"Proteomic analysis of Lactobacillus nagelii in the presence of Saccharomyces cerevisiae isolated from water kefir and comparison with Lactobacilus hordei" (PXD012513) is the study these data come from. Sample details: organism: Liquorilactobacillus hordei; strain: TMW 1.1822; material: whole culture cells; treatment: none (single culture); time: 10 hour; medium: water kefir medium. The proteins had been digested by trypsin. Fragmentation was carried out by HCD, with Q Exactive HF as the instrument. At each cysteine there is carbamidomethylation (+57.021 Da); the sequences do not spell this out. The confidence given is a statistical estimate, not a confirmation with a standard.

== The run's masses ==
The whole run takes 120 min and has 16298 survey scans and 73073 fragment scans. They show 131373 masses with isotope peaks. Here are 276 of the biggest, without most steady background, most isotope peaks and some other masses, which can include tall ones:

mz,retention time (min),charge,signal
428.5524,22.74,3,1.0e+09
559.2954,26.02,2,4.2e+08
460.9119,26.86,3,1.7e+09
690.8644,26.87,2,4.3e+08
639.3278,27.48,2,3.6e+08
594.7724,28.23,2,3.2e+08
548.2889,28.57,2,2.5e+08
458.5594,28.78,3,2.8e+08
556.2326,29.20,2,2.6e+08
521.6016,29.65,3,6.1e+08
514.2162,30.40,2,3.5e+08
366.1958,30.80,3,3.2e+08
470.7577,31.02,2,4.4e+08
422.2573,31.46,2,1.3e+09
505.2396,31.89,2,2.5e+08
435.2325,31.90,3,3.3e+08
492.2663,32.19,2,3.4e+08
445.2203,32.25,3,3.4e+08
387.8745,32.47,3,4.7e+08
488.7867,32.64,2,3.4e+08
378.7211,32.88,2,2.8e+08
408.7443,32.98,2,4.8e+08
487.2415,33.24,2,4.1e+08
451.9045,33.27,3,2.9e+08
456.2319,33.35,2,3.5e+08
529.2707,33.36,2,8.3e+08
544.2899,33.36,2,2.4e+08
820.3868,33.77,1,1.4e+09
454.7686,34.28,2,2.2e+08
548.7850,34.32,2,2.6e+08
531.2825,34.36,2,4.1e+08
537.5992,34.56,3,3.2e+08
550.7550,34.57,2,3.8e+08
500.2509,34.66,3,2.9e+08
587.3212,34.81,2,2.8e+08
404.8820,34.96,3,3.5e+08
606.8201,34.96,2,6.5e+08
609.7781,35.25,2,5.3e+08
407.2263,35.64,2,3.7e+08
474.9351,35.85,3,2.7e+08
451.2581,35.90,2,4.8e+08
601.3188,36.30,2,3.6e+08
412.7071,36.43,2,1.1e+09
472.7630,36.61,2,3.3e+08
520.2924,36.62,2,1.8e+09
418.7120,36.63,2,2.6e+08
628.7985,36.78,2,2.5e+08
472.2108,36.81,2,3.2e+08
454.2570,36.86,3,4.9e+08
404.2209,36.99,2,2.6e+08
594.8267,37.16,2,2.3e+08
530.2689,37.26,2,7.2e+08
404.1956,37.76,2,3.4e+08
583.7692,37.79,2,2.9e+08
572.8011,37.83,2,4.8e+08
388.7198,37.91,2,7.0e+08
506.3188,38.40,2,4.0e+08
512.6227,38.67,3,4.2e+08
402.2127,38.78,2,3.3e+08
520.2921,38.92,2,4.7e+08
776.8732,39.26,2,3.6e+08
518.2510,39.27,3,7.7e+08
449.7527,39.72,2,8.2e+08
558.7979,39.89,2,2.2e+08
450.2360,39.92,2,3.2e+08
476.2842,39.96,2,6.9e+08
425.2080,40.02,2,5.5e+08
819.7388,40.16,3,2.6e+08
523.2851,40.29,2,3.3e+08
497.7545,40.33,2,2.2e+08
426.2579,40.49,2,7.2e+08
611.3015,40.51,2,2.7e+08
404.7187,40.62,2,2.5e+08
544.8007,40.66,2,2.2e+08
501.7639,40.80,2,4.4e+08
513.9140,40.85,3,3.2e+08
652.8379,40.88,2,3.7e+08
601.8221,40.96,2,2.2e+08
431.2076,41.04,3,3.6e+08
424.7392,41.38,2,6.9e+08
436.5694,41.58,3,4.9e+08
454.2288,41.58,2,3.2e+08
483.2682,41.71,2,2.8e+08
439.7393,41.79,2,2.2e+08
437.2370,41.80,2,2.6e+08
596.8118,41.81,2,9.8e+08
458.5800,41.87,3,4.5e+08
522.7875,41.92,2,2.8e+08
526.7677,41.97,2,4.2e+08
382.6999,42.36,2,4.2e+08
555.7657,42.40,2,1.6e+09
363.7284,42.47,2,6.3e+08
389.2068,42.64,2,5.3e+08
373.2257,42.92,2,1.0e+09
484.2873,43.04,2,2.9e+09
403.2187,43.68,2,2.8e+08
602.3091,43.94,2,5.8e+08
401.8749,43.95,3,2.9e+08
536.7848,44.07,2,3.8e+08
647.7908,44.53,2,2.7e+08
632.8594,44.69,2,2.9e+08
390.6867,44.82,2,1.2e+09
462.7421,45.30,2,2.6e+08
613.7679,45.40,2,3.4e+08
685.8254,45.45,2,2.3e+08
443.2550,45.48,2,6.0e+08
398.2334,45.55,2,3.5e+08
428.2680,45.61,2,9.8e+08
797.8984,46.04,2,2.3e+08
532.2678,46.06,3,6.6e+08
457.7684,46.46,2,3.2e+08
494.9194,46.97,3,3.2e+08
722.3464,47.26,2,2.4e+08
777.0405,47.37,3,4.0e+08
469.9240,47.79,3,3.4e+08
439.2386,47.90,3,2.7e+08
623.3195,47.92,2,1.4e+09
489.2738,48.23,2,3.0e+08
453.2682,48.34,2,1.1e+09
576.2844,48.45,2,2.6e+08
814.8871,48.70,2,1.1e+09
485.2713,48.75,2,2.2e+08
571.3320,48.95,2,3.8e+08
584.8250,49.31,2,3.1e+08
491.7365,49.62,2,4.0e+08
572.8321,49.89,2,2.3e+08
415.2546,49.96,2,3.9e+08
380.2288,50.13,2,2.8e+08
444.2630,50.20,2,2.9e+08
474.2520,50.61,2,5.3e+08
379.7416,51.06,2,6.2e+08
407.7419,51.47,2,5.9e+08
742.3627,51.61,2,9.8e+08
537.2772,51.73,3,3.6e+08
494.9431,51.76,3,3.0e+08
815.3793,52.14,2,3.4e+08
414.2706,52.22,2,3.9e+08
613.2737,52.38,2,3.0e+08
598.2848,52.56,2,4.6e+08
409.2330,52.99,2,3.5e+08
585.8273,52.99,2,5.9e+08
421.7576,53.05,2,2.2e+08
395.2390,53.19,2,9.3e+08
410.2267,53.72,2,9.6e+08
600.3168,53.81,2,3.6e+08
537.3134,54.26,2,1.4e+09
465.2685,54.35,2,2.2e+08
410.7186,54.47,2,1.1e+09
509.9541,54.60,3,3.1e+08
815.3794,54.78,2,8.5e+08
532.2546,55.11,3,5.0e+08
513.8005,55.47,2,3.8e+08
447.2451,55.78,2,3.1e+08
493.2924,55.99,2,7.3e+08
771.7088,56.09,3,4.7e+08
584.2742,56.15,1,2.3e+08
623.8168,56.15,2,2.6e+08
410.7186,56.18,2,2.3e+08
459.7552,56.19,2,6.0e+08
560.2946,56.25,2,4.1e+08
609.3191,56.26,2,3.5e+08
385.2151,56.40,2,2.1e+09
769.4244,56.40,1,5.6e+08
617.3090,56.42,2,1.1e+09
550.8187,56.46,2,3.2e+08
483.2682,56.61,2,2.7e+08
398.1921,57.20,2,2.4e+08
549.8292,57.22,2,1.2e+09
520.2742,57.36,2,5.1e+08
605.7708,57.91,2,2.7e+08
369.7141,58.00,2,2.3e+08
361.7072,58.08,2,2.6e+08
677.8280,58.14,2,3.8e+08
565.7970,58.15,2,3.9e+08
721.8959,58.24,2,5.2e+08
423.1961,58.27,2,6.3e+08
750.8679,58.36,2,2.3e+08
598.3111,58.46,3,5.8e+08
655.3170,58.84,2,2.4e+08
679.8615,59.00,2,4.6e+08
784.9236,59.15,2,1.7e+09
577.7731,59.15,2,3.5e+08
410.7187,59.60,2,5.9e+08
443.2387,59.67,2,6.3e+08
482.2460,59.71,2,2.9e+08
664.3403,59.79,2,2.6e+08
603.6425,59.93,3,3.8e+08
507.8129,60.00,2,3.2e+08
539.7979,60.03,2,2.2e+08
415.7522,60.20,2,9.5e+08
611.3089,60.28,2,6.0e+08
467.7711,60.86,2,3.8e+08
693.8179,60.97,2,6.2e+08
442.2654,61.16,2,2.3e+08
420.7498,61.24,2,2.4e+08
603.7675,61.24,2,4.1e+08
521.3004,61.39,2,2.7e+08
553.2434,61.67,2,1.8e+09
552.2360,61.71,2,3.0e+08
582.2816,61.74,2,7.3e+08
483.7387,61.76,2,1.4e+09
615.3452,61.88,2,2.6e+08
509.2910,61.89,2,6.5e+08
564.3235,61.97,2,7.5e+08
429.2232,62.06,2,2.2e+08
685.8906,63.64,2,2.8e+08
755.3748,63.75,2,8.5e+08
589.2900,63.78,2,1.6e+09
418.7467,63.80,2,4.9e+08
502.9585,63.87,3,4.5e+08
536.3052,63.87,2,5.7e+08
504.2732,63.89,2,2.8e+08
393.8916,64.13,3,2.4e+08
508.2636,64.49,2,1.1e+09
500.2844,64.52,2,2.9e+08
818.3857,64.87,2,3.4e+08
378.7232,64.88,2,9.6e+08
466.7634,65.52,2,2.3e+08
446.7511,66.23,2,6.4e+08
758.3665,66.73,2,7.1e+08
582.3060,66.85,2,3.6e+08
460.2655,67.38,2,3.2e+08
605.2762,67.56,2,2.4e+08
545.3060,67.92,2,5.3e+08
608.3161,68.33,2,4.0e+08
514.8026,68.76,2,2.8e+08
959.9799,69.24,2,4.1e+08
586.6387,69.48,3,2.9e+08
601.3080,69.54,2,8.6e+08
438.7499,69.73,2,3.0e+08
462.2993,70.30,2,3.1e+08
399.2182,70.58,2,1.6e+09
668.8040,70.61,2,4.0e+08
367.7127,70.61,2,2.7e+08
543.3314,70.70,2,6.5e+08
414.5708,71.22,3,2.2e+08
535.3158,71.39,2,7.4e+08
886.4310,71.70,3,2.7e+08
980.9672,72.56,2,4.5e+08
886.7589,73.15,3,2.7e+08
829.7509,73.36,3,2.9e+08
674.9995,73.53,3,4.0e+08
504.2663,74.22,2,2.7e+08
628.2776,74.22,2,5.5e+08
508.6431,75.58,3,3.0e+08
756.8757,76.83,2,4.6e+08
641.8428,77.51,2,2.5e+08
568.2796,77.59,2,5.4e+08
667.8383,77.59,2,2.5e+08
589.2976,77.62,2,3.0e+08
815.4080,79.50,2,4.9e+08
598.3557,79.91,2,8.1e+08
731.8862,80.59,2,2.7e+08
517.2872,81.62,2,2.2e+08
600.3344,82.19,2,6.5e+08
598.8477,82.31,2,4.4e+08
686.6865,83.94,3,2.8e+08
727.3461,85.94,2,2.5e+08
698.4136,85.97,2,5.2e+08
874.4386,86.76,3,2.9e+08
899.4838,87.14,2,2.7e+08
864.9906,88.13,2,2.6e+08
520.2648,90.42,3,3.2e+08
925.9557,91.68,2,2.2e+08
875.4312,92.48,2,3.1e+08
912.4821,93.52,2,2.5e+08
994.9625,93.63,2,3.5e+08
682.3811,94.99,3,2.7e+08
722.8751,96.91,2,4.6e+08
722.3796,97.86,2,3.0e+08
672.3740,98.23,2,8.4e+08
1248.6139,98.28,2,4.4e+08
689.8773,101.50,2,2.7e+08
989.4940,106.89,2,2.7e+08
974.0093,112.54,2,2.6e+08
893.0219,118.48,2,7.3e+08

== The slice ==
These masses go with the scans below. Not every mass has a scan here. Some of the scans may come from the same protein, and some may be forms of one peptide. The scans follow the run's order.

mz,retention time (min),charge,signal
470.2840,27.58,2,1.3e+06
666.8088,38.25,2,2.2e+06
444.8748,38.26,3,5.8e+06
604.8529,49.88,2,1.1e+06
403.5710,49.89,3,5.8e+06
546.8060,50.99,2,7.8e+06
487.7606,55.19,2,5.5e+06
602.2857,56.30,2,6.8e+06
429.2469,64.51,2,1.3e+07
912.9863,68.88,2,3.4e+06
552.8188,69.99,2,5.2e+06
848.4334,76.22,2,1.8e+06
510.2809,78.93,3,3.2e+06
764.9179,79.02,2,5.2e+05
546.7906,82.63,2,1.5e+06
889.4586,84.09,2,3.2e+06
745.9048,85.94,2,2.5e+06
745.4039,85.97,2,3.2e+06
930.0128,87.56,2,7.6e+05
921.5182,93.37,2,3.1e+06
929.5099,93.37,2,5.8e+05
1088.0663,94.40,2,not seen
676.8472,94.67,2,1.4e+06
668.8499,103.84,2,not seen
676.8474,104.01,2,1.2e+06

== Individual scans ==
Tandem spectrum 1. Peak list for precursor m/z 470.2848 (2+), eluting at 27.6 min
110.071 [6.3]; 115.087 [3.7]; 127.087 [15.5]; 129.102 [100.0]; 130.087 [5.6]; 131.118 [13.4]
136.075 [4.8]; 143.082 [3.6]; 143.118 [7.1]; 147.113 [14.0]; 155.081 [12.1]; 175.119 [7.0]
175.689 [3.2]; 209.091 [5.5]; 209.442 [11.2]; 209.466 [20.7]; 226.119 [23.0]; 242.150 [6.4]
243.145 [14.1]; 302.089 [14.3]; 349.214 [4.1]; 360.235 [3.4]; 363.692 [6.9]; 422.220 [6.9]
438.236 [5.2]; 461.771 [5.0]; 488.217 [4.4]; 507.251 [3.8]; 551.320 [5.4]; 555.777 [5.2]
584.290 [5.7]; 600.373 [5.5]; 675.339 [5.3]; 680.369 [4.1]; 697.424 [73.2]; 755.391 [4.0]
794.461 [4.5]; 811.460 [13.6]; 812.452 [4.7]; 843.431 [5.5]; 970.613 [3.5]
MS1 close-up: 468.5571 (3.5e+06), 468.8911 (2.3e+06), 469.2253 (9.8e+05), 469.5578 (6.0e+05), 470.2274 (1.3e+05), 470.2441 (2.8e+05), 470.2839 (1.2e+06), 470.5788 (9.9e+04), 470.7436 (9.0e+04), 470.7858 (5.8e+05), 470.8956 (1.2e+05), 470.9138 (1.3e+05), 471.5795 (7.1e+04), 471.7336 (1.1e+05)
Proposed peptide: KNPGPSVIK
Est. probability: 99%
Competing matches: none in contention
From: 1-acyl-sn-glycerol-3-phosphate acyltransferase (BSQ49_06770, A0A3Q8CYN4, Liquorilactobacillus hordei)
Marked peaks:
129.102,y1-H2O
697.424,y7
226.119,b2-NH3
243.145,b2
147.113,y1
811.460,y8
130.087,y1-NH3
600.373,y6
551.320,int(PGPSVI)
438.236,int(PGPSV)
461.771,prec-NH3(2+)
349.214,y7(2+)
680.369,b7

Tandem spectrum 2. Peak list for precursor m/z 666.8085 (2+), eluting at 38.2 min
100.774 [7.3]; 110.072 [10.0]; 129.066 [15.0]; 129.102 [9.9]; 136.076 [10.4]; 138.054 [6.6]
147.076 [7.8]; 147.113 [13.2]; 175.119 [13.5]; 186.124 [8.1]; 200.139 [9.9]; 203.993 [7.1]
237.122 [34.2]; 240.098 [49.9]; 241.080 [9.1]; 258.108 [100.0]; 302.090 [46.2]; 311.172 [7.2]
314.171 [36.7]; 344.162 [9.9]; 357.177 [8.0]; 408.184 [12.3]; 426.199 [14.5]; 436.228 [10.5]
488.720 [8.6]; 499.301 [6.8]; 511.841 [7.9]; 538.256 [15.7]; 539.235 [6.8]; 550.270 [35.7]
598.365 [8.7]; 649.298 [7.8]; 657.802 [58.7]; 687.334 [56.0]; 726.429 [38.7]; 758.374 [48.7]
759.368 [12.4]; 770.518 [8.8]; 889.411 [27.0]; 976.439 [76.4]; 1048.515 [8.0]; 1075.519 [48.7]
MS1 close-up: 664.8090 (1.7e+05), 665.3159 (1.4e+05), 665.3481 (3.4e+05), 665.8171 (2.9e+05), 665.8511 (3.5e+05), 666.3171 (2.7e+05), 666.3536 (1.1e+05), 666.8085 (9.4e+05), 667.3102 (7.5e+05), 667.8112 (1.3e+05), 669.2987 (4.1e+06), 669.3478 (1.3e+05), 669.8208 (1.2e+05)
Proposed peptide: EQVSMAHNFNR
Est. probability: 99%
Competing matches: none in contention
From: Alpha/beta hydrolase (BSQ49_05530, A0A3Q8CXH4, Liquorilactobacillus hordei)
Marked peaks:
258.108,b2
976.439,y8
657.802,prec-H2O(2+)
687.334,y5
240.098,b2-H2O
1075.519,y9
758.374,y6
550.270,y4
889.411,y7
538.256,y9(2+)
426.199,b4-H2O
175.119,y1
436.228,y3
110.072,imm(H)
241.080,b2-NH3
488.720,y8(2+)
357.177,b3

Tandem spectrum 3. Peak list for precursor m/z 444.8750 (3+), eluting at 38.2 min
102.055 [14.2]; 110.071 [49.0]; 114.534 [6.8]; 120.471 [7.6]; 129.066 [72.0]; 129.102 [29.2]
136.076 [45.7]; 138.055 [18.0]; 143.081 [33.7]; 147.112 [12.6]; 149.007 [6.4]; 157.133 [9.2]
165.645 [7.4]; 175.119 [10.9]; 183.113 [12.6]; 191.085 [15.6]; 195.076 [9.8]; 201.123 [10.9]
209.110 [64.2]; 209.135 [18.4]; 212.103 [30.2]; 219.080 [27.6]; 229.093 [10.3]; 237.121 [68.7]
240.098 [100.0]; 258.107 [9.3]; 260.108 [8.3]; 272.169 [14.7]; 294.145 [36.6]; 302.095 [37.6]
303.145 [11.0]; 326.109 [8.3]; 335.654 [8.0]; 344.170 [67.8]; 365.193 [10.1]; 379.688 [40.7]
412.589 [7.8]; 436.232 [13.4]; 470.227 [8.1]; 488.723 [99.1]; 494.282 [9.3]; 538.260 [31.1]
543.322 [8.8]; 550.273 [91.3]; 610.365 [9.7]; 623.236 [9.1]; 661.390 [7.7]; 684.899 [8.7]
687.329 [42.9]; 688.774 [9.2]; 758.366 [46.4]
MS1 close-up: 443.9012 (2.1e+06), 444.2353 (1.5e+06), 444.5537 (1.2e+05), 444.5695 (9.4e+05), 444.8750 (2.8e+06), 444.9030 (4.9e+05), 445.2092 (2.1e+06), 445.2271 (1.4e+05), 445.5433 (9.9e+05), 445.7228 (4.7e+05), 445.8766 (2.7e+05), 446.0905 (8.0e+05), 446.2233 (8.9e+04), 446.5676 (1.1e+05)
Same neutral mass as scan 2, at another charge and at about the same time. Recurring here: that scan's b2, y1, y3, y4, y5, y6, y8(2+) and y9(2+).
Proposed peptide: EQVSMAHNFNR
Est. probability: 99%
Competing matches: none in contention
From: Alpha/beta hydrolase (BSQ49_05530, A0A3Q8CXH4, Liquorilactobacillus hordei)
Marked peaks:
240.098,b2-H2O
488.723,y8(2+)
550.273,y4
344.170,y5(2+)
110.071,imm(H)
758.366,y6
687.329,y5
379.688,y6(2+)
538.260,y9(2+)
219.080,int(SM)
191.085,int(SM-CO)
102.055,a1
436.232,y3
175.119,y1
258.107,b2
335.654,y5-NH3(2+)

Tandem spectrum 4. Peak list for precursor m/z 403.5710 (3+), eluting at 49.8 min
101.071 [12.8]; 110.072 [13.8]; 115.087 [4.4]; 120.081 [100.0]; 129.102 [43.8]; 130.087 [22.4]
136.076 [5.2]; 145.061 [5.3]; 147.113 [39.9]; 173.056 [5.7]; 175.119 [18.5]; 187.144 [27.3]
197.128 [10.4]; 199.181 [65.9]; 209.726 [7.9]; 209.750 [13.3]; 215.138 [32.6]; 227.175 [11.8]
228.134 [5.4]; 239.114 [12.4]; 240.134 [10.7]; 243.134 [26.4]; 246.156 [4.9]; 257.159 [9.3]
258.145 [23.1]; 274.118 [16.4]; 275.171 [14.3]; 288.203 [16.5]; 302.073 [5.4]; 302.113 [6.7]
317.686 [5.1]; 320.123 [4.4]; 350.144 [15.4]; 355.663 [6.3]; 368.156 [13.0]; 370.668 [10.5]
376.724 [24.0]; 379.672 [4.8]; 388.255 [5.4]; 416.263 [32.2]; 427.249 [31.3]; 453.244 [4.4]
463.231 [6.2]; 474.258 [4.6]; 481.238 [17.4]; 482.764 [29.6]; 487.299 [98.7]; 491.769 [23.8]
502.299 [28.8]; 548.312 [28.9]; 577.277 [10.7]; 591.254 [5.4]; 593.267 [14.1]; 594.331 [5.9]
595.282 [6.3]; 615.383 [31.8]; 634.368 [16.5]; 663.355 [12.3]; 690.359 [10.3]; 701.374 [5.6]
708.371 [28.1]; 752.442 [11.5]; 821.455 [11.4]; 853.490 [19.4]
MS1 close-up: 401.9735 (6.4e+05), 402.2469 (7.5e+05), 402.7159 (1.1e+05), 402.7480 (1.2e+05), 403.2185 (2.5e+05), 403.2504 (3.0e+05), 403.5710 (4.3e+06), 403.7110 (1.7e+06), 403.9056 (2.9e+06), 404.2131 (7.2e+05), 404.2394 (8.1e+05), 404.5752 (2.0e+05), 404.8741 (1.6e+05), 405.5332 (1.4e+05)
Proposed peptide: IIETHINIQK
Est. probability: 99%
Competing matches: none in contention
From: Alpha/beta hydrolase (BSQ49_05530, A0A3Q8CXH4, Liquorilactobacillus hordei)
Marked peaks:
199.181,a2
129.102,y1-H2O
147.113,y1
615.383,y5
427.249,y7(2+)
482.764,y8-H2O(2+)
548.312,y9(2+)
502.299,y4
376.724,y6(2+)
491.769,y8(2+)
258.145,y2-NH3
130.087,y1-NH3
853.490,y7
481.238,int(IETH)
350.144,int(ETH-H2O)
275.171,y2
110.072,imm(H)
368.156,int(ETH)
101.071,imm(Q)
227.175,b2
752.442,y6
821.455,b7
257.159,y2-H2O
594.331,b5
388.255,y3
Probably mixed in: DGFAQIR (2+, m/z 403.71): b2 173.056, y1 175.119, y2 288.203, b3 320.123, y3 416.263, y4 487.299, y5 634.368

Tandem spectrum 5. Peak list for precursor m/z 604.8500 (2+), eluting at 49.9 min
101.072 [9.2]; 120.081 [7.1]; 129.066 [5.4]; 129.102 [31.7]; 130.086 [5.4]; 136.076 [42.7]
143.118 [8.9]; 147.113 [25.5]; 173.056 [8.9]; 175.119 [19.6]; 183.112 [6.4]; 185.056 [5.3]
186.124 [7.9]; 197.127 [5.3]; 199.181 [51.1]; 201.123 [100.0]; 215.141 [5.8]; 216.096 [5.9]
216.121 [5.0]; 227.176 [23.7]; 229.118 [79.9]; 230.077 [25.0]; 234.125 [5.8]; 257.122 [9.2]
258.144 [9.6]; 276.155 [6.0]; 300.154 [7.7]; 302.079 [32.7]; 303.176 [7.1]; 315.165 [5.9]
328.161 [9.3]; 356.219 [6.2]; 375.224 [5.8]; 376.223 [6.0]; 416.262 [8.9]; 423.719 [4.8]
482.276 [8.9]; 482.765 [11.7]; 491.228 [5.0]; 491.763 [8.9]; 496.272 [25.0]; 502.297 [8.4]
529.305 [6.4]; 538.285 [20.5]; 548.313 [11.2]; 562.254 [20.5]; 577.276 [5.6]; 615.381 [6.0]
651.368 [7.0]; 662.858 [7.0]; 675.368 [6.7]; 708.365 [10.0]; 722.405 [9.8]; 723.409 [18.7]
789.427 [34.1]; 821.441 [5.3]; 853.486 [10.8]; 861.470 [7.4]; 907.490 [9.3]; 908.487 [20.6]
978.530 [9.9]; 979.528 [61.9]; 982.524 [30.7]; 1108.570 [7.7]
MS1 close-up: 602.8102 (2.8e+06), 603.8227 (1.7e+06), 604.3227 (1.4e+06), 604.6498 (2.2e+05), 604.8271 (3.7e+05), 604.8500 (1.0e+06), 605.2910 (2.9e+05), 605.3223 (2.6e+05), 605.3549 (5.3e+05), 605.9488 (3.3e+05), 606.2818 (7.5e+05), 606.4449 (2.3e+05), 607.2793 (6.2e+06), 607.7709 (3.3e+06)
Same neutral mass as scan 4, at another charge and at about the same time. Shared peaks include that scan's b2, b7, y1, y4, y5, y7, y8(2+) and y9(2+).
Proposed peptide: IIETHINIQK
Est. probability: 90%
Competing matches: none in contention
From: Alpha/beta hydrolase (BSQ49_05530, A0A3Q8CXH4, Liquorilactobacillus hordei)
Marked peaks:
199.181,a2
129.102,y1-H2O
982.524,y8
147.113,y1
227.176,b2
482.765,y8-H2O(2+)
548.313,y9(2+)
853.486,y7
258.144,y2-NH3
101.072,imm(Q)
491.763,y8(2+)
502.297,y4
356.219,b3
615.381,y5
130.086,y1-NH3
821.441,b7
Probably mixed in: VEAGQAIYVEK (2+, m/z 603.82): b2 229.118, y2 276.155, b3 300.154, y3 375.224, y4 538.285, y5 651.368, y6 722.405, y8 907.490

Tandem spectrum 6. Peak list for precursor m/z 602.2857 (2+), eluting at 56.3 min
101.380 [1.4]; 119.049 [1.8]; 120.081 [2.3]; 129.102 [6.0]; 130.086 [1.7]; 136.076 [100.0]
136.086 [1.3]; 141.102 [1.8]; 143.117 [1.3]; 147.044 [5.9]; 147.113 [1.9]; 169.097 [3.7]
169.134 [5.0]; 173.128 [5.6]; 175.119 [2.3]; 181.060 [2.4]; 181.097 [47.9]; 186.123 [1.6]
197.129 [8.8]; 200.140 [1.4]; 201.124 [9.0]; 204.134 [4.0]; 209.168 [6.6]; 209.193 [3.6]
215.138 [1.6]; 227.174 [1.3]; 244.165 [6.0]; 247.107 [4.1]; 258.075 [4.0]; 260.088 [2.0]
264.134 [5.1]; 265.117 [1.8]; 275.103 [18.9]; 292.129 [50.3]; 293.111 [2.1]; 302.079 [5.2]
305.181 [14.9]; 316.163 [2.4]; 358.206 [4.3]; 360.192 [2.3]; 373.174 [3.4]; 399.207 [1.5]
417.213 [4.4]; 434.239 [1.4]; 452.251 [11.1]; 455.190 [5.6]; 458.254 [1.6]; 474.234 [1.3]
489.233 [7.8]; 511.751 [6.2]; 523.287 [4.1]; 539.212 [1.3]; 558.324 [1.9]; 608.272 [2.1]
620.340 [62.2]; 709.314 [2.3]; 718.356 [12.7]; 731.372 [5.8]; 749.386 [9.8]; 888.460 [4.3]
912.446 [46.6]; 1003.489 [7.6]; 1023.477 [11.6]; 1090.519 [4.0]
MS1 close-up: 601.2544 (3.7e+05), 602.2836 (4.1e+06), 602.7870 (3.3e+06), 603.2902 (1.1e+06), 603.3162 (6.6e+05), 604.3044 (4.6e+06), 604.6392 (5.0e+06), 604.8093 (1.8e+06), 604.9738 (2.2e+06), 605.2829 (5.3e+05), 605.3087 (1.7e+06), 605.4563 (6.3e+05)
Proposed peptide: YQYEPAFTGK
Est. probability: 99%
Competing matches: none in contention
From: Alpha/beta hydrolase (BSQ49_05530, A0A3Q8CXH4, Liquorilactobacillus hordei)
Marked peaks:
136.076,imm(Y)
620.340,y6
292.129,b2
912.446,y8
275.103,b2-NH3
305.181,y3
1023.477,y9-NH3
452.251,y4
749.386,y7
511.751,y9-H2O(2+)
129.102,y1-H2O
731.372,y7-H2O
455.190,b3
264.134,a2
417.213,int(PAFT)
523.287,y5
204.134,y2
169.097,int(PA)
316.163,int(PAF)
120.081,imm(F)
293.111,int(YE)
147.113,y1
141.102,int(PA-CO)
265.117,int(YE-CO)
130.086,y1-NH3
186.123,y2-H2O
434.239,y4-H2O
474.234,int(PAFTG)

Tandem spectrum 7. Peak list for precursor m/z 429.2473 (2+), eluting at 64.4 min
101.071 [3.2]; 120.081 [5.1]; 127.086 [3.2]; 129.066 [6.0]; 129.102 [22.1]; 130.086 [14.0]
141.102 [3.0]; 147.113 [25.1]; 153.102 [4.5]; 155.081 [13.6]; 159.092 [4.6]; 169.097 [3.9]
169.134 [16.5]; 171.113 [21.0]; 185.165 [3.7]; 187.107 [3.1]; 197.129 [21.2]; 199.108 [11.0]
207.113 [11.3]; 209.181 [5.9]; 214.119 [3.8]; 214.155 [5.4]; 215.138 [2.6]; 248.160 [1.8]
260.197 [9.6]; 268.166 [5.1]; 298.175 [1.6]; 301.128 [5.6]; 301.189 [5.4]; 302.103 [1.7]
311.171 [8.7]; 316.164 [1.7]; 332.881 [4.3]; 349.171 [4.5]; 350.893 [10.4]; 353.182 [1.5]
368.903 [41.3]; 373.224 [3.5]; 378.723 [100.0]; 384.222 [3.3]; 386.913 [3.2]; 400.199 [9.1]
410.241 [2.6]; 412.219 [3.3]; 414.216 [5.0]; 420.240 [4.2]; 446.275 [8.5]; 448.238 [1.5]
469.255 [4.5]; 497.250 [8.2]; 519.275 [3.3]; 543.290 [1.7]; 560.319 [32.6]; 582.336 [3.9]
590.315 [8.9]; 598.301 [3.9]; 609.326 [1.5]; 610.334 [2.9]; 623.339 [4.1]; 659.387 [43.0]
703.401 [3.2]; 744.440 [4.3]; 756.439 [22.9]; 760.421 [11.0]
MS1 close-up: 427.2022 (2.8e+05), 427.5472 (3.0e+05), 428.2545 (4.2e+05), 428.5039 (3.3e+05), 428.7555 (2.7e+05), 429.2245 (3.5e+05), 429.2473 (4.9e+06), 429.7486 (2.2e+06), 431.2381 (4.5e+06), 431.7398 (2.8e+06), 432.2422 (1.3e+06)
Proposed peptide: TPVNWLK
Est. probability: 99%
Competing matches: none in contention
From: 1-acyl-sn-glycerol-3-phosphate acyltransferase (BSQ49_06770, A0A3Q8CYN4, Liquorilactobacillus hordei)
Marked peaks:
378.723,y6(2+)
659.387,y5
560.319,y4
147.113,y1
756.439,y6
129.102,y1-H2O
197.129,int(PV)
171.113,a2
169.134,int(PV-CO)
130.086,y1-NH3
199.108,b2
260.197,y2
400.199,int(VNW)
311.171,int(PVN)
446.275,y3
497.250,int(PVNW)
301.128,int(NW)
414.216,int(NWL)
159.092,imm(W)
420.240,prec-H2O(2+)
598.301,b5
214.119,int(VN)
384.222,a4
412.219,b4
610.334,int(PVNWL)
543.290,y4-NH3
298.175,b3

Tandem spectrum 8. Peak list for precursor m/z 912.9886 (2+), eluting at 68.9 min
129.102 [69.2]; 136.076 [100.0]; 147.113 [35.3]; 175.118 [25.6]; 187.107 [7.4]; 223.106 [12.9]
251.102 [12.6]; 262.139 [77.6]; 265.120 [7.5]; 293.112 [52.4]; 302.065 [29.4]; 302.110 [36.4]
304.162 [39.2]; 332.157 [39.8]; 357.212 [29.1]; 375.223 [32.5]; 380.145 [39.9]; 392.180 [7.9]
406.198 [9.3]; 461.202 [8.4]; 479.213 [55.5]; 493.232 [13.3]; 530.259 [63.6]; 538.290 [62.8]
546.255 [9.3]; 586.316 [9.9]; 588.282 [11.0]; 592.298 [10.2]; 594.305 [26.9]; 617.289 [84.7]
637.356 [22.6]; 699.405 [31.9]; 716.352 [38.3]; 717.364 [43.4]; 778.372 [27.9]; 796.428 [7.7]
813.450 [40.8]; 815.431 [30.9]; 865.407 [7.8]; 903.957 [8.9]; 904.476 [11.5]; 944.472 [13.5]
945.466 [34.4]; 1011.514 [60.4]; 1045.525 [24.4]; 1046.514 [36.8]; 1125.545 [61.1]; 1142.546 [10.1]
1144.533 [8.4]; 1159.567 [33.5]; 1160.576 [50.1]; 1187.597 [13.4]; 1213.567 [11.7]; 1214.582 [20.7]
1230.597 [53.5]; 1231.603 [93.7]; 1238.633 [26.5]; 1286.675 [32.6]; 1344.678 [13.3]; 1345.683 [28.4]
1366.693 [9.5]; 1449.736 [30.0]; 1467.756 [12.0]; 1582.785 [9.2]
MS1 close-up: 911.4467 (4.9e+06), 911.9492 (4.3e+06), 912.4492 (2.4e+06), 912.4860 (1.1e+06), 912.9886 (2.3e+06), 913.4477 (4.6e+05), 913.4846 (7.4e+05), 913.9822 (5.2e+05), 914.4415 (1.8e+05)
Proposed peptide: KLDTQINPNYVYIDK selected as M+1
Est. probability: 90%
Competing matches: none in contention
From: 1-acyl-sn-glycerol-3-phosphate acyltransferase (BSQ49_06770, A0A3Q8CYN4, Liquorilactobacillus hordei)
Marked peaks:
136.076,imm(Y)
262.139,y2
129.102,y1-H2O
538.290,y4
1125.545,y9
1011.514,y8
813.450,b7
147.113,y1
1286.675,b11
375.223,y3
699.405,b6
1449.736,b12
357.212,b3
594.305,b10(2+)
1238.633,y10
637.356,y5
1187.597,b10
1467.756,y12
586.316,b5
1366.693,y11
1582.785,y13
903.957,prec-NH3(2+)
392.180,int(YID)
796.428,b7-NH3

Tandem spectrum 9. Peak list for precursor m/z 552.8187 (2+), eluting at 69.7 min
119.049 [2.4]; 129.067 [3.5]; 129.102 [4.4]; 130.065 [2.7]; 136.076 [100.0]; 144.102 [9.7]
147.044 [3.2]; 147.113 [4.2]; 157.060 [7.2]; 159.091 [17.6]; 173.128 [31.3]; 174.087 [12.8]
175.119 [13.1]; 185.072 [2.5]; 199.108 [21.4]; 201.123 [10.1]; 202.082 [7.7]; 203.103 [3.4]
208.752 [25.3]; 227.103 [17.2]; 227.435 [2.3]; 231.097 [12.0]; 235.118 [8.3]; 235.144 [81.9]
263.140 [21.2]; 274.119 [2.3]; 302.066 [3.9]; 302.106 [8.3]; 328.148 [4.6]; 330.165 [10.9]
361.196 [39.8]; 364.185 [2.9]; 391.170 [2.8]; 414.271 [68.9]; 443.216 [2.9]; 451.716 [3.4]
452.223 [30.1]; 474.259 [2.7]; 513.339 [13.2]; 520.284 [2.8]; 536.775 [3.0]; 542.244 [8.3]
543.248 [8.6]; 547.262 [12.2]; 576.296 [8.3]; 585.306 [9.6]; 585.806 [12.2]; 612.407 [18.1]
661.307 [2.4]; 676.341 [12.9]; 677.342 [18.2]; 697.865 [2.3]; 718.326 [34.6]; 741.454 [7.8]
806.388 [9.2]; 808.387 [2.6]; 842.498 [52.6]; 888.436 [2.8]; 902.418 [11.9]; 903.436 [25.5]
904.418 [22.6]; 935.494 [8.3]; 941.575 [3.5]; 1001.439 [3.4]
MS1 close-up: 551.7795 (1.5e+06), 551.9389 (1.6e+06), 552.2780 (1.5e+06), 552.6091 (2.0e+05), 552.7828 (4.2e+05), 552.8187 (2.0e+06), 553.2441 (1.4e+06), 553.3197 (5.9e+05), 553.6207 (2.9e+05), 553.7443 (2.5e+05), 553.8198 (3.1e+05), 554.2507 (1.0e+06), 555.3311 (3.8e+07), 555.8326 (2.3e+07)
Proposed peptide: YVTEVVPGLK
Est. probability: 99%
Competing matches: none in contention
From: Alpha/beta hydrolase (BSQ49_05530, A0A3Q8CXH4, Liquorilactobacillus hordei)
Marked peaks:
136.076,imm(Y)
235.144,a2
414.271,y4
842.498,y8
173.128,int(VT-CO)
263.140,b2
612.407,y6
513.339,y5
231.097,int(TE)
330.165,int(VTE)
201.123,int(VT)
741.454,y7
129.102,y1-H2O
147.113,y1
941.575,y9
203.103,int(TE-CO)
364.185,b3

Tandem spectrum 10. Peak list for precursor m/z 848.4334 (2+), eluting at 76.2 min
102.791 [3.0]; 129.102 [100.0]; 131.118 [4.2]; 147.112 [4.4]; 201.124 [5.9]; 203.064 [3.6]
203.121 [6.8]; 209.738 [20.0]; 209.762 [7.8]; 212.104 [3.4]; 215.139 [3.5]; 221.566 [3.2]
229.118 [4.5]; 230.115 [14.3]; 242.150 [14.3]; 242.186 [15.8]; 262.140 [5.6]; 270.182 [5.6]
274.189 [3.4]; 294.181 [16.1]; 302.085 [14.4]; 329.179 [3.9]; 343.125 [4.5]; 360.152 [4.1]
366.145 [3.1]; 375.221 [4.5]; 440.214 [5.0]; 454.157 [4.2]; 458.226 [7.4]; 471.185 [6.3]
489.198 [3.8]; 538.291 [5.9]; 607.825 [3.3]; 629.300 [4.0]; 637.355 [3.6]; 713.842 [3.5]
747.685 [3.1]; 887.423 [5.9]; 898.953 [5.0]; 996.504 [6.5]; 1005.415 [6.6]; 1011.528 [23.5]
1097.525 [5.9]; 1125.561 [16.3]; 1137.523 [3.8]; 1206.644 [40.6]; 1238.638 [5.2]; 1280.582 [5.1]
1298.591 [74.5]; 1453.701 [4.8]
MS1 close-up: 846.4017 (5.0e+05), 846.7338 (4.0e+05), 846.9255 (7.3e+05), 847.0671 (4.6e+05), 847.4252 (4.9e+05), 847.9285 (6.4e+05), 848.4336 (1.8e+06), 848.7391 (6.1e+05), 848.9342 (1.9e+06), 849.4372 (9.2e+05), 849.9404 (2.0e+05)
Proposed peptide: LDTQINPNYVYIDK
Est. probability: 99%
Competing matches: none in contention
From: 1-acyl-sn-glycerol-3-phosphate acyltransferase (BSQ49_06770, A0A3Q8CYN4, Liquorilactobacillus hordei)
Marked peaks:
129.102,y1-H2O
1011.528,y8
1125.561,y9
458.226,b4
201.124,a2
538.291,y4
262.140,y2
1238.638,y10
440.214,b4-H2O
229.118,b2
375.221,y3
147.112,y1
637.355,y5

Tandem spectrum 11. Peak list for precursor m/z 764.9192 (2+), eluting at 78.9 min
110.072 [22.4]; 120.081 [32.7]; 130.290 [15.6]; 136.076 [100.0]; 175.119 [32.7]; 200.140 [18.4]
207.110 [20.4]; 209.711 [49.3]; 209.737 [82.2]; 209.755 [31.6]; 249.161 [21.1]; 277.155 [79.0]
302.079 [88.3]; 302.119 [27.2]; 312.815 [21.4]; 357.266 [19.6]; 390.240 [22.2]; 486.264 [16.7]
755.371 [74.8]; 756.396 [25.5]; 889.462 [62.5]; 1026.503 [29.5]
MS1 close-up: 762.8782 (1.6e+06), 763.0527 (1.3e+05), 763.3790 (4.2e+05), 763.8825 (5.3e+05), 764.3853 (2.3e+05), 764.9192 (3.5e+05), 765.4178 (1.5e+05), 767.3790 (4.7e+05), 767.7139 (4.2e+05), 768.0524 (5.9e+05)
Proposed peptide: YILLHANAFPVDR
Est. probability: 99%
Competing matches: none in contention
From: 1-acyl-sn-glycerol-3-phosphate acyltransferase (BSQ49_06770, A0A3Q8CYN4, Liquorilactobacillus hordei)
Marked peaks:
136.076,imm(Y)
277.155,b2
889.462,y8
120.081,imm(F)
175.119,y1
1026.503,y9
756.396,prec-NH3(2+)
110.072,imm(H)
390.240,b3
249.161,a2
486.264,y4

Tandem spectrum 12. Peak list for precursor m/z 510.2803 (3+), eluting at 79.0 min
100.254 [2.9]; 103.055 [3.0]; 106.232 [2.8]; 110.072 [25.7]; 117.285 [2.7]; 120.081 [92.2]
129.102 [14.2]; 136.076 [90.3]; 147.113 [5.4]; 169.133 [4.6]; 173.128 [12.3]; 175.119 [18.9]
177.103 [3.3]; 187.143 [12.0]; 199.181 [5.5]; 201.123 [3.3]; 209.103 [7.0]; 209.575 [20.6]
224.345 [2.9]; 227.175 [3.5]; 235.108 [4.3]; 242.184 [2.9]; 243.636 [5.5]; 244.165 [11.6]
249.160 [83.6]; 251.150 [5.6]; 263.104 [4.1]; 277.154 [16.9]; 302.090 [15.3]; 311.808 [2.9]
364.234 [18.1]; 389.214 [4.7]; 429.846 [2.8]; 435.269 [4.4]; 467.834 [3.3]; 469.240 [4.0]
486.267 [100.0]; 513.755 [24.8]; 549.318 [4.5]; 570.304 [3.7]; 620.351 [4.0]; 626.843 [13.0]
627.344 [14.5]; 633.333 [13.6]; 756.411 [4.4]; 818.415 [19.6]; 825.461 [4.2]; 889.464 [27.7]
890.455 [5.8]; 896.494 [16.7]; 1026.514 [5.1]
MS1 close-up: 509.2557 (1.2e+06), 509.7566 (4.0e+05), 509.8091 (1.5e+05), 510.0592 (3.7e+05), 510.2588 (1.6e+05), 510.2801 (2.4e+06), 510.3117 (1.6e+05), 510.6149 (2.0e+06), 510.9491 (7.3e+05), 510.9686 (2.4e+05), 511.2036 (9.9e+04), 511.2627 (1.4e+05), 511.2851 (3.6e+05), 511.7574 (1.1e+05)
The same neutral mass as scan 11, in a different charge state and at about the same time. The peaks in common include scan 11's b2, y1, y4, y8 and y9.
Proposed peptide: YILLHANAFPVDR
Est. probability: 99%
Competing matches: none in contention
From: 1-acyl-sn-glycerol-3-phosphate acyltransferase (BSQ49_06770, A0A3Q8CYN4, Liquorilactobacillus hordei)
Marked peaks:
486.267,y4
120.081,imm(F)
136.076,imm(Y)
249.160,a2
889.464,y8
110.072,imm(H)
513.755,y9(2+)
818.415,y7
175.119,y1
364.234,int(LLH)
277.154,b2
896.494,b8
627.344,y11(2+)+i
633.333,y5
626.843,y11(2+)
209.103,int(HA)
251.150,int(LH)
243.636,y4(2+)
199.181,int(IL-CO)
1026.514,y9
389.214,y3
435.269,int(LLHA)
825.461,b7
620.351,b11(2+)
469.240,y4-NH3
570.304,y10(2+)
227.175,int(IL)

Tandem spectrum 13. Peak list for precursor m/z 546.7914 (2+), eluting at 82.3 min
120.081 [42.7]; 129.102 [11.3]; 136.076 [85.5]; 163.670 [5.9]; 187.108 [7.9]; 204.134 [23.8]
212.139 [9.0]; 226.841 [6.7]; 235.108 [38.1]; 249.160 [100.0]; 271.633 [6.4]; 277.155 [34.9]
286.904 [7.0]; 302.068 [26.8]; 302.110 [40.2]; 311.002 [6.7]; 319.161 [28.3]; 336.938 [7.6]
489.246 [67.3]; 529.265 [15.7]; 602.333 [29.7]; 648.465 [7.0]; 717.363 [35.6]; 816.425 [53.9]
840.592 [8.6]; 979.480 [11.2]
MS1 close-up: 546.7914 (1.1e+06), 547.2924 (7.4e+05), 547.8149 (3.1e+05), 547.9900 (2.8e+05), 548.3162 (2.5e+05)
Proposed peptide: IYVDLPGMGK
Est. probability: 99%
Competing matches: none in contention
From: Alpha/beta hydrolase (BSQ49_05530, A0A3Q8CXH4, Liquorilactobacillus hordei)
Marked peaks:
249.160,a2
136.076,imm(Y)
489.246,y5
816.425,y8
717.363,y7
277.155,b2
602.333,y6
204.134,y2
129.102,y1-H2O
979.480,y9
187.108,y2-NH3

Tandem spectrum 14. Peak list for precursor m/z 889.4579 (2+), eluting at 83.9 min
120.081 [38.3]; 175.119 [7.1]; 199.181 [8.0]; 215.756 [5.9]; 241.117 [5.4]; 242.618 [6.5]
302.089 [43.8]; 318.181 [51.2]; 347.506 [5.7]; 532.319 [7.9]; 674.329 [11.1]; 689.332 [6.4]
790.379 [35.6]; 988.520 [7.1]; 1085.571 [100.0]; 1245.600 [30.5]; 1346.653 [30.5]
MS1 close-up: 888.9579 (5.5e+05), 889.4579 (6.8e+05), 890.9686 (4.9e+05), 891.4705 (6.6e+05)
Proposed peptide: GLFLTCPVVTANSNQR selected as M+1
Est. probability: 99%
Competing matches: none in contention
From: Alpha/beta hydrolase (BSQ49_05530, A0A3Q8CXH4, Liquorilactobacillus hordei)
Marked peaks:
1085.571,y10
318.181,b3
120.081,imm(F)
790.379,y7
1346.653,y12
1245.600,y11
674.329,b6-H2O
532.319,b5
175.119,y1
988.520,y9
689.332,y6

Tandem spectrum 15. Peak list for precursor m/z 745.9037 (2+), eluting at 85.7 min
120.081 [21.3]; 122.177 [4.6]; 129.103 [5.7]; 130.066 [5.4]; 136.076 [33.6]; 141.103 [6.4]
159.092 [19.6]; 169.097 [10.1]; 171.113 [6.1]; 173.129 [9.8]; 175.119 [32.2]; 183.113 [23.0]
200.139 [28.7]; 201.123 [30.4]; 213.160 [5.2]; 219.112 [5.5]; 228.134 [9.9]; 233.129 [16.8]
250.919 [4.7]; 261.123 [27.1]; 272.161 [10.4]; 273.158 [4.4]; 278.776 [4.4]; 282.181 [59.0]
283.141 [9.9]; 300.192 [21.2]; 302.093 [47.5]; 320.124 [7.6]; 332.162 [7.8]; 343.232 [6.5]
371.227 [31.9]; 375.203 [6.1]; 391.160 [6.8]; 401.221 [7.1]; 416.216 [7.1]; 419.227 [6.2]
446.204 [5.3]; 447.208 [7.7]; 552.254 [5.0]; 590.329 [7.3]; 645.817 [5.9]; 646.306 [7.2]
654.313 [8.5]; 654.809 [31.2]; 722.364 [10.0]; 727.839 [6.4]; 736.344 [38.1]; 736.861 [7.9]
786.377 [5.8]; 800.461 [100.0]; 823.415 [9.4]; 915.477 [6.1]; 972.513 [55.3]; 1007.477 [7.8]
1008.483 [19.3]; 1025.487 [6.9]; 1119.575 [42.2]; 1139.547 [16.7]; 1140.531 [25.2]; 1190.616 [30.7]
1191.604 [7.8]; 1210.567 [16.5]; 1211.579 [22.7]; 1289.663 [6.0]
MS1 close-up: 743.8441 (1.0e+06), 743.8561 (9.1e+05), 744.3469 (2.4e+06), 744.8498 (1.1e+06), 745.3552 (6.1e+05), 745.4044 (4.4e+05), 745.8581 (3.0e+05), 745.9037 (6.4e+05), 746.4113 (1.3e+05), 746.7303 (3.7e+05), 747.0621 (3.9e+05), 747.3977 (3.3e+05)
Proposed peptide: VTVAFGDPITINSR selected as M+1
Est. probability: 99%
Competing matches: none in contention
From: 1-acyl-sn-glycerol-3-phosphate acyltransferase (BSQ49_06770, A0A3Q8CYN4, Liquorilactobacillus hordei)
Marked peaks:
800.461,y7
282.181,b3-H2O
972.513,y9
1119.575,y10
175.119,y1
371.227,b4
1190.616,y11
201.123,b2
200.139,int(IN-CO)
183.113,b2-H2O
120.081,imm(F)
300.192,b3
272.161,int(TVA)
228.134,int(IN)
173.129,a2
320.124,int(FGD)
590.329,y5
416.216,int(TINS)
391.160,int(AFGD)
343.232,a4
419.227,int(TVAF)
915.477,y8
171.113,int(VA)
375.203,int(VAFG)
1289.663,y12
219.112,int(AF)

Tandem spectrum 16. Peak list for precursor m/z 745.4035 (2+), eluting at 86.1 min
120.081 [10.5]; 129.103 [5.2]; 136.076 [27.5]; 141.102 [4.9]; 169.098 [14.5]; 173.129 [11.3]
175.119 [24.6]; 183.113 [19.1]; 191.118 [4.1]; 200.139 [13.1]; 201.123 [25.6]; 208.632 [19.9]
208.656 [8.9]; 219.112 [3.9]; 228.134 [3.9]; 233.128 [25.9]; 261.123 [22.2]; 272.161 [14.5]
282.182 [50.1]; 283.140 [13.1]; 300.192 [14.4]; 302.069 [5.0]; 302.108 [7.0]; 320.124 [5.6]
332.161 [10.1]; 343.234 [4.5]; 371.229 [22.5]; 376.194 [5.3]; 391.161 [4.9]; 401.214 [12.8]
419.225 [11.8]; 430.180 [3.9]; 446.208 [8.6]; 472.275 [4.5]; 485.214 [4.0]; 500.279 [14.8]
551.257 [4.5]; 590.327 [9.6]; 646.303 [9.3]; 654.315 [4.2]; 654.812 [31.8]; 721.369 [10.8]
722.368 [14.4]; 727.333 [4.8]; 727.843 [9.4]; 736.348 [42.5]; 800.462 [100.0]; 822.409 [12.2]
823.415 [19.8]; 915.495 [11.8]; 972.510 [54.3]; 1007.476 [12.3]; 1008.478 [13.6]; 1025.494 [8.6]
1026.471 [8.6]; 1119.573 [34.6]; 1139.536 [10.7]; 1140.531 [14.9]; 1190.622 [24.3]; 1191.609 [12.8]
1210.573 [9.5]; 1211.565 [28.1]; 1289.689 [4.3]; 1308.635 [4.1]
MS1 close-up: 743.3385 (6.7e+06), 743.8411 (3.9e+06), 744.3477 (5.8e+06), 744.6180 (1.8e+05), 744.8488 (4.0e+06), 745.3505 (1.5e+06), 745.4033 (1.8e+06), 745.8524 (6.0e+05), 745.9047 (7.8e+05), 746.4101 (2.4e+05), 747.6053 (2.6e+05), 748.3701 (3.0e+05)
Proposed peptide: VTVAFGDPITINSR
Est. probability: 99%
Competing matches: none in contention
From: 1-acyl-sn-glycerol-3-phosphate acyltransferase (BSQ49_06770, A0A3Q8CYN4, Liquorilactobacillus hordei)
Marked peaks:
800.462,y7
972.510,y9
282.182,b3-H2O
1119.573,y10
201.123,b2
175.119,y1
1190.622,y11
371.229,b4
183.113,b2-H2O
272.161,int(TVA)
300.192,b3
200.139,int(IN-CO)
915.495,y8
173.129,a2
120.081,imm(F)
590.327,y5
320.124,int(FGD)
376.194,y3
391.161,int(AFGD)
343.234,a4
1289.689,y12
191.118,int(AF-CO)
219.112,int(AF)
228.134,int(IN)

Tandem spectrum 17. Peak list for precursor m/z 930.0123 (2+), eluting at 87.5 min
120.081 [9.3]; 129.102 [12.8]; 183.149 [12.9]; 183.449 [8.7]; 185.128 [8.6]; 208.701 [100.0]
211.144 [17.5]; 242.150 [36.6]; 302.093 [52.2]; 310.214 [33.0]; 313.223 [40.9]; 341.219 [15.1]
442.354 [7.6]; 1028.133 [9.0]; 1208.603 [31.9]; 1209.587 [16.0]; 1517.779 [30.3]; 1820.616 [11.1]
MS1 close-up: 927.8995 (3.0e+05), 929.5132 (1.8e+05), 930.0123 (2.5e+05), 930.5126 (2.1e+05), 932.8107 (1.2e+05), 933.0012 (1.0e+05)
Proposed peptide: LAGVPIVPAVYQGPTTM[Oxidation]K selected as M+1
Est. probability: 60%
Competing matches: none in contention
From: 1-acyl-sn-glycerol-3-phosphate acyltransferase (BSQ49_06770, A0A3Q8CYN4, Liquorilactobacillus hordei), if the peptide is right
Marked peaks:
313.223,a4
242.150,b3
310.214,int(VPI)
1208.603,y11
1517.779,y14
341.219,b4
129.102,y1-H2O
185.128,b2

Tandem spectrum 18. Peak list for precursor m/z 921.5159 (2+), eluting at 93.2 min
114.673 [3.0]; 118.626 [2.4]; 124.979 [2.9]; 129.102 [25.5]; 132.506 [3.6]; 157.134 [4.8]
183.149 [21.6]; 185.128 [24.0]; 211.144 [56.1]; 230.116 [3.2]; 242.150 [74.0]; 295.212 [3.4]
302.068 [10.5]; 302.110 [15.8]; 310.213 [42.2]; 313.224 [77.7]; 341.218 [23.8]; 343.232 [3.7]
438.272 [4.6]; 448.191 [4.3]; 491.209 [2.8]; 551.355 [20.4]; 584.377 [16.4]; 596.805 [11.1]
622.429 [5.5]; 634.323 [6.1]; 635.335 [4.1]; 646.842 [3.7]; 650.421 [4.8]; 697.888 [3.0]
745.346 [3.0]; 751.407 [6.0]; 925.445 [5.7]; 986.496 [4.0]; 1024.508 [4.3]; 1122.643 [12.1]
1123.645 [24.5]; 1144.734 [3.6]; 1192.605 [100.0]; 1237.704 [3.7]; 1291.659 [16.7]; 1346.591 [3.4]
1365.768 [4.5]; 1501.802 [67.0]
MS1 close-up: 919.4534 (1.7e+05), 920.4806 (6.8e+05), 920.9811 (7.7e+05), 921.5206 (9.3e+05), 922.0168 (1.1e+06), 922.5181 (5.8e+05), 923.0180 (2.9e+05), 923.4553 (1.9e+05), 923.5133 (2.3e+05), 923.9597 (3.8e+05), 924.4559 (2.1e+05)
Proposed peptide: LAGVPIVPAVYQGPTTMK
Est. probability: 99%
Competing matches: none in contention
From: 1-acyl-sn-glycerol-3-phosphate acyltransferase (BSQ49_06770, A0A3Q8CYN4, Liquorilactobacillus hordei)
Marked peaks:
1192.605,y11
313.224,a4
242.150,b3
1501.802,y14
211.144,int(PI)
310.213,int(VPI)
129.102,y1-H2O
185.128,b2
341.218,b4
183.149,int(PI-CO)
551.355,b6
1291.659,y12
596.805,y11(2+)
634.323,y6
751.407,y14(2+)
925.445,y8
622.429,a7
157.134,a2
650.421,b7
438.272,b5
1024.508,y9

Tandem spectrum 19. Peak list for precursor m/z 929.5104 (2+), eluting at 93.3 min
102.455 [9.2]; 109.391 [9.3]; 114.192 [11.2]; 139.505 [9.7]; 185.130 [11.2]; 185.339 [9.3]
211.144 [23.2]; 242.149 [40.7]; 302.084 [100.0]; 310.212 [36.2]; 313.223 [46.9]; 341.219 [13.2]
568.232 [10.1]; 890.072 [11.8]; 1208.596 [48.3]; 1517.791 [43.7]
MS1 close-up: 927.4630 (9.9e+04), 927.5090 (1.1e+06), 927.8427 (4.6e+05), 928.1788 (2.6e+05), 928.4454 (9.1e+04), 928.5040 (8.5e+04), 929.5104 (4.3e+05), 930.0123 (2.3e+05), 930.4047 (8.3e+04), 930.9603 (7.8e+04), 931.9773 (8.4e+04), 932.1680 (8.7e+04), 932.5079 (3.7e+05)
Against scan 18, the neutral mass is about 15.99 Da heavier. Shared peaks include that scan's b2, b3 and b4. Moved by the same mass: scan 18's y11 to 1208.596, y14 to 1517.791.
Proposed peptide: LAGVPIVPAVYQGPTTM[Oxidation]K
Est. probability: 60%
Competing matches: none in contention
From: 1-acyl-sn-glycerol-3-phosphate acyltransferase (BSQ49_06770, A0A3Q8CYN4, Liquorilactobacillus hordei), if the peptide is right
Marked peaks:
1208.596,y11
313.223,a4
1517.791,y14
242.149,b3
310.212,int(VPI)
341.219,b4
185.130,b2

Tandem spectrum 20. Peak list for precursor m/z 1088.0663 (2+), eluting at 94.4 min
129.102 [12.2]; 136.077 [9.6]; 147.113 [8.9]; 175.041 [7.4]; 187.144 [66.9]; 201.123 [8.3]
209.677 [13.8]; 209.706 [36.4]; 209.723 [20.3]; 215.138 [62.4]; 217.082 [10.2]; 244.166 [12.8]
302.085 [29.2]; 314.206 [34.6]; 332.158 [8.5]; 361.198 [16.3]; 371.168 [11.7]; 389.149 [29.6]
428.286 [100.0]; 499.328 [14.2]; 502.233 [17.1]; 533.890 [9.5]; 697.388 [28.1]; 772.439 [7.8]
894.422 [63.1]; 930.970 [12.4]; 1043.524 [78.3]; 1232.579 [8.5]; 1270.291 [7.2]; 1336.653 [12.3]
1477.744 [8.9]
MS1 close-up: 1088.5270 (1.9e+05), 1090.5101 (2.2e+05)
Proposed peptide: CDLLILEQAGHNLPIDQPK selected as M+1
Est. probability: 90%
Competing matches: none in contention
From: Alpha/beta hydrolase (BSQ49_05530, A0A3Q8CXH4, Liquorilactobacillus hordei)
Marked peaks:
389.149,b3
697.388,y6
502.233,b4
244.166,y2
129.102,y1-H2O
1477.744,b13
147.113,y1

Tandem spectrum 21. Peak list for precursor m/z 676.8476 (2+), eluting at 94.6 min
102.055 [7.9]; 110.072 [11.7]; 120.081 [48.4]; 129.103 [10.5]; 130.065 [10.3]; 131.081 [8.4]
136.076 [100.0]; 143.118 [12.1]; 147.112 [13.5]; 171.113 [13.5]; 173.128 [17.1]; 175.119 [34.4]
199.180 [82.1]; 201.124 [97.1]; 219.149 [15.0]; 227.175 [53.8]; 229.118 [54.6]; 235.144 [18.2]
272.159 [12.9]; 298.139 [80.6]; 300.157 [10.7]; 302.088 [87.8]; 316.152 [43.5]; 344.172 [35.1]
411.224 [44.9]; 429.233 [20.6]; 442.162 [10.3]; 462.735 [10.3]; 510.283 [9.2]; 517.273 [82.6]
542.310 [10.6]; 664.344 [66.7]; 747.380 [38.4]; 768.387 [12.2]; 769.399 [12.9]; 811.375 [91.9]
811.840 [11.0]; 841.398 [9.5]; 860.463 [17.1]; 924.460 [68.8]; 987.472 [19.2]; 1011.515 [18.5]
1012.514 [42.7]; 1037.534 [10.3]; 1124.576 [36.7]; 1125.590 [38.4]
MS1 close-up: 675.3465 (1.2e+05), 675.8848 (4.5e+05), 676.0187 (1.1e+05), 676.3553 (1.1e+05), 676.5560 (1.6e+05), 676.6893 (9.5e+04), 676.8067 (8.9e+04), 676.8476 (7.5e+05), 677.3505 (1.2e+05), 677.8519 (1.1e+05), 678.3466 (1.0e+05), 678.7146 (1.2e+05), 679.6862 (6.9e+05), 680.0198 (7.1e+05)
Proposed peptide: DLSLIM[Oxidation]FPSGTR
Est. probability: 99%
Competing matches: none in contention
From: 1-acyl-sn-glycerol-3-phosphate acyltransferase (BSQ49_06770, A0A3Q8CYN4, Liquorilactobacillus hordei)
Marked peaks:
201.124,a2
811.375,y7
517.273,y5
199.180,int(LI-CO)
298.139,b3-H2O
924.460,y8
664.344,y6
229.118,b2
227.175,int(LI)
120.081,imm(F)
411.224,b4-H2O
316.152,b3
747.380,y7-CH4SO
1124.576,y10
175.119,y1
429.233,b4
860.463,y8-CH4SO
542.310,b5
462.735,y8(2+)
1037.534,y9

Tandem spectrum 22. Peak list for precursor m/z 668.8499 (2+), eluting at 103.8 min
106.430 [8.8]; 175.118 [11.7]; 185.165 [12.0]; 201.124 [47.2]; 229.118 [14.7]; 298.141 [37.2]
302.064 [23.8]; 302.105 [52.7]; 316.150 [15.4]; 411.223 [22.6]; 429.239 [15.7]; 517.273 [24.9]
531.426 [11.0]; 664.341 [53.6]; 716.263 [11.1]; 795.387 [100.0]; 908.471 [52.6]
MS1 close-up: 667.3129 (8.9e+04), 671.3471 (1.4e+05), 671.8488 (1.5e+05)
Against scan 21, the neutral mass is about 16.00 Da lighter. Shared peaks include that scan's b2, b3, b4, y1, y5 and y6. Moved by the same mass: scan 21's y7 to 795.387, y8 to 908.471.
Proposed peptide: DLSLIMFPSGTR
Est. probability: 99%
Competing matches: none in contention
From: 1-acyl-sn-glycerol-3-phosphate acyltransferase (BSQ49_06770, A0A3Q8CYN4, Liquorilactobacillus hordei)
Marked peaks:
795.387,y7
664.341,y6
908.471,y8
201.124,a2
298.141,b3-H2O
517.273,y5
411.223,b4-H2O
429.239,b4
316.150,b3
229.118,b2
175.118,y1

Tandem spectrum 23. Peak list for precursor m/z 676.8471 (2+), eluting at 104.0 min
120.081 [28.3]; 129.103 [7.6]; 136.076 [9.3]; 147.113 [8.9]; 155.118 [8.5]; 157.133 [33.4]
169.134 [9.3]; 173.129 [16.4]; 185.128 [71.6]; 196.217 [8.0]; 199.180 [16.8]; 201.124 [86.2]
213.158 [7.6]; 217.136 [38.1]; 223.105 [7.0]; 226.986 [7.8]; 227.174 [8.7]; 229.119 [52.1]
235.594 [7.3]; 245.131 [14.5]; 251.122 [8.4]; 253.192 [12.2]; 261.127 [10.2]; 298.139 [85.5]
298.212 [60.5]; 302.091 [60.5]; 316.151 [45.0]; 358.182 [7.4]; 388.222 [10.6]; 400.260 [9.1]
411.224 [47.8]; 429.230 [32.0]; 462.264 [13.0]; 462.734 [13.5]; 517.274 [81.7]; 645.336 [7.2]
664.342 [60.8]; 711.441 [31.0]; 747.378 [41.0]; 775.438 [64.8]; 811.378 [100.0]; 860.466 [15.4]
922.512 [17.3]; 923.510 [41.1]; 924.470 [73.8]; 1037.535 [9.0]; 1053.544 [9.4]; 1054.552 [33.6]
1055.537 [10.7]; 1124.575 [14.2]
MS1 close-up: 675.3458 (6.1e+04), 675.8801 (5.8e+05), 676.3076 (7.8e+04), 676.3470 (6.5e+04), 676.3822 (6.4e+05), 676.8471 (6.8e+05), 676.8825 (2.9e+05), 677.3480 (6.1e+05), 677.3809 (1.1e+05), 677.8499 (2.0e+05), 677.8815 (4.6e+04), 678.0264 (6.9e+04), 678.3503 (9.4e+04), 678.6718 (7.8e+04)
The same precursor as scan 21, but 9 min later. Recurring here: scan 21's b4, y5, y6, y7, y8, y8(2+), y9 and y10.
Proposed peptide: DLSLIM[Oxidation]FPSGTR
Est. probability: 99%
Competing matches: none in contention
From: 1-acyl-sn-glycerol-3-phosphate acyltransferase (BSQ49_06770, A0A3Q8CYN4, Liquorilactobacillus hordei)
Marked peaks:
811.378,y7
201.124,a2
298.139,b3-H2O
517.274,y5
924.470,y8
664.342,y6
229.119,b2
411.224,b4-H2O
316.151,b3
747.378,y7-CH4SO
429.230,b4
120.081,imm(F)
199.180,int(LI-CO)
860.466,y8-CH4SO
245.131,int(FP)
1124.575,y10
462.734,y8(2+)
261.127,int(IM[Oxidation])
1037.535,y9
227.174,int(LI)

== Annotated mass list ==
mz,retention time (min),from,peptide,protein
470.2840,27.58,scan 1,KNPGPSVIK,1-acyl-sn-glycerol-3-phosphate acyltransferase (A0A3Q8CYN4)
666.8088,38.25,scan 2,EQVSMAHNFNR,Alpha/beta hydrolase (A0A3Q8CXH4)
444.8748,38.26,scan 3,EQVSMAHNFNR,Alpha/beta hydrolase (A0A3Q8CXH4)
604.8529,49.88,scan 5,IIETHINIQK,Alpha/beta hydrolase (A0A3Q8CXH4)
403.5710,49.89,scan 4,IIETHINIQK,Alpha/beta hydrolase (A0A3Q8CXH4)
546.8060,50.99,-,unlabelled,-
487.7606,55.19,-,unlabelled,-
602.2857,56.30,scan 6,YQYEPAFTGK,Alpha/beta hydrolase (A0A3Q8CXH4)
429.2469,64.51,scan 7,TPVNWLK,1-acyl-sn-glycerol-3-phosphate acyltransferase (A0A3Q8CYN4)
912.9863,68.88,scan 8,KLDTQINPNYVYIDK selected as M+1,1-acyl-sn-glycerol-3-phosphate acyltransferase (A0A3Q8CYN4)
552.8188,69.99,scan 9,YVTEVVPGLK,Alpha/beta hydrolase (A0A3Q8CXH4)
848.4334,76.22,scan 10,LDTQINPNYVYIDK,1-acyl-sn-glycerol-3-phosphate acyltransferase (A0A3Q8CYN4)
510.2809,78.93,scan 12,YILLHANAFPVDR,1-acyl-sn-glycerol-3-phosphate acyltransferase (A0A3Q8CYN4)
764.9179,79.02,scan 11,YILLHANAFPVDR,1-acyl-sn-glycerol-3-phosphate acyltransferase (A0A3Q8CYN4)
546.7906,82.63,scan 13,IYVDLPGMGK,Alpha/beta hydrolase (A0A3Q8CXH4)
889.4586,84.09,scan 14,GLFLTCPVVTANSNQR selected as M+1,Alpha/beta hydrolase (A0A3Q8CXH4)
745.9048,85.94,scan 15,VTVAFGDPITINSR selected as M+1,1-acyl-sn-glycerol-3-phosphate acyltransferase (A0A3Q8CYN4)
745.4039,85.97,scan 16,VTVAFGDPITINSR,1-acyl-sn-glycerol-3-phosphate acyltransferase (A0A3Q8CYN4)
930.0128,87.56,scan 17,LAGVPIVPAVYQGPTTM[Oxidation]K selected as M+1 (uncertain),"1-acyl-sn-glycerol-3-phosphate acyltransferase (A0A3Q8CYN4), if the peptide is right"
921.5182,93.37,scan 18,LAGVPIVPAVYQGPTTMK,1-acyl-sn-glycerol-3-phosphate acyltransferase (A0A3Q8CYN4)
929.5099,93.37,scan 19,LAGVPIVPAVYQGPTTM[Oxidation]K (uncertain),"1-acyl-sn-glycerol-3-phosphate acyltransferase (A0A3Q8CYN4), if the peptide is right"
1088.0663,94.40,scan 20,CDLLILEQAGHNLPIDQPK selected as M+1,Alpha/beta hydrolase (A0A3Q8CXH4)
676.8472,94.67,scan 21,DLSLIM[Oxidation]FPSGTR,1-acyl-sn-glycerol-3-phosphate acyltransferase (A0A3Q8CYN4)
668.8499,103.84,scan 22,DLSLIMFPSGTR,1-acyl-sn-glycerol-3-phosphate acyltransferase (A0A3Q8CYN4)
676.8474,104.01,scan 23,DLSLIM[Oxidation]FPSGTR,1-acyl-sn-glycerol-3-phosphate acyltransferase (A0A3Q8CYN4)

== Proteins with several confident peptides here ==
- Scans 1, 7, 8, 10, 11, 12, 15, 16, 18, 21, 22 and 23: 8 peptides of 1-acyl-sn-glycerol-3-phosphate acyltransferase (BSQ49_06770, A0A3Q8CYN4, Liquorilactobacillus hordei). These scans cover residues 74-102, 105-116, 131-148, 156-169 and 190-204 of its 207 residues. Scans 17 and 19 may belong here too.
- Scans 2, 3, 4, 5, 6, 9, 13, 14 and 20: 7 peptides of Alpha/beta hydrolase (BSQ49_05530, A0A3Q8CXH4, Liquorilactobacillus hordei). These scans cover residues 36-45, 50-59, 114-139, 168-177 and 227-256 of its 267 residues.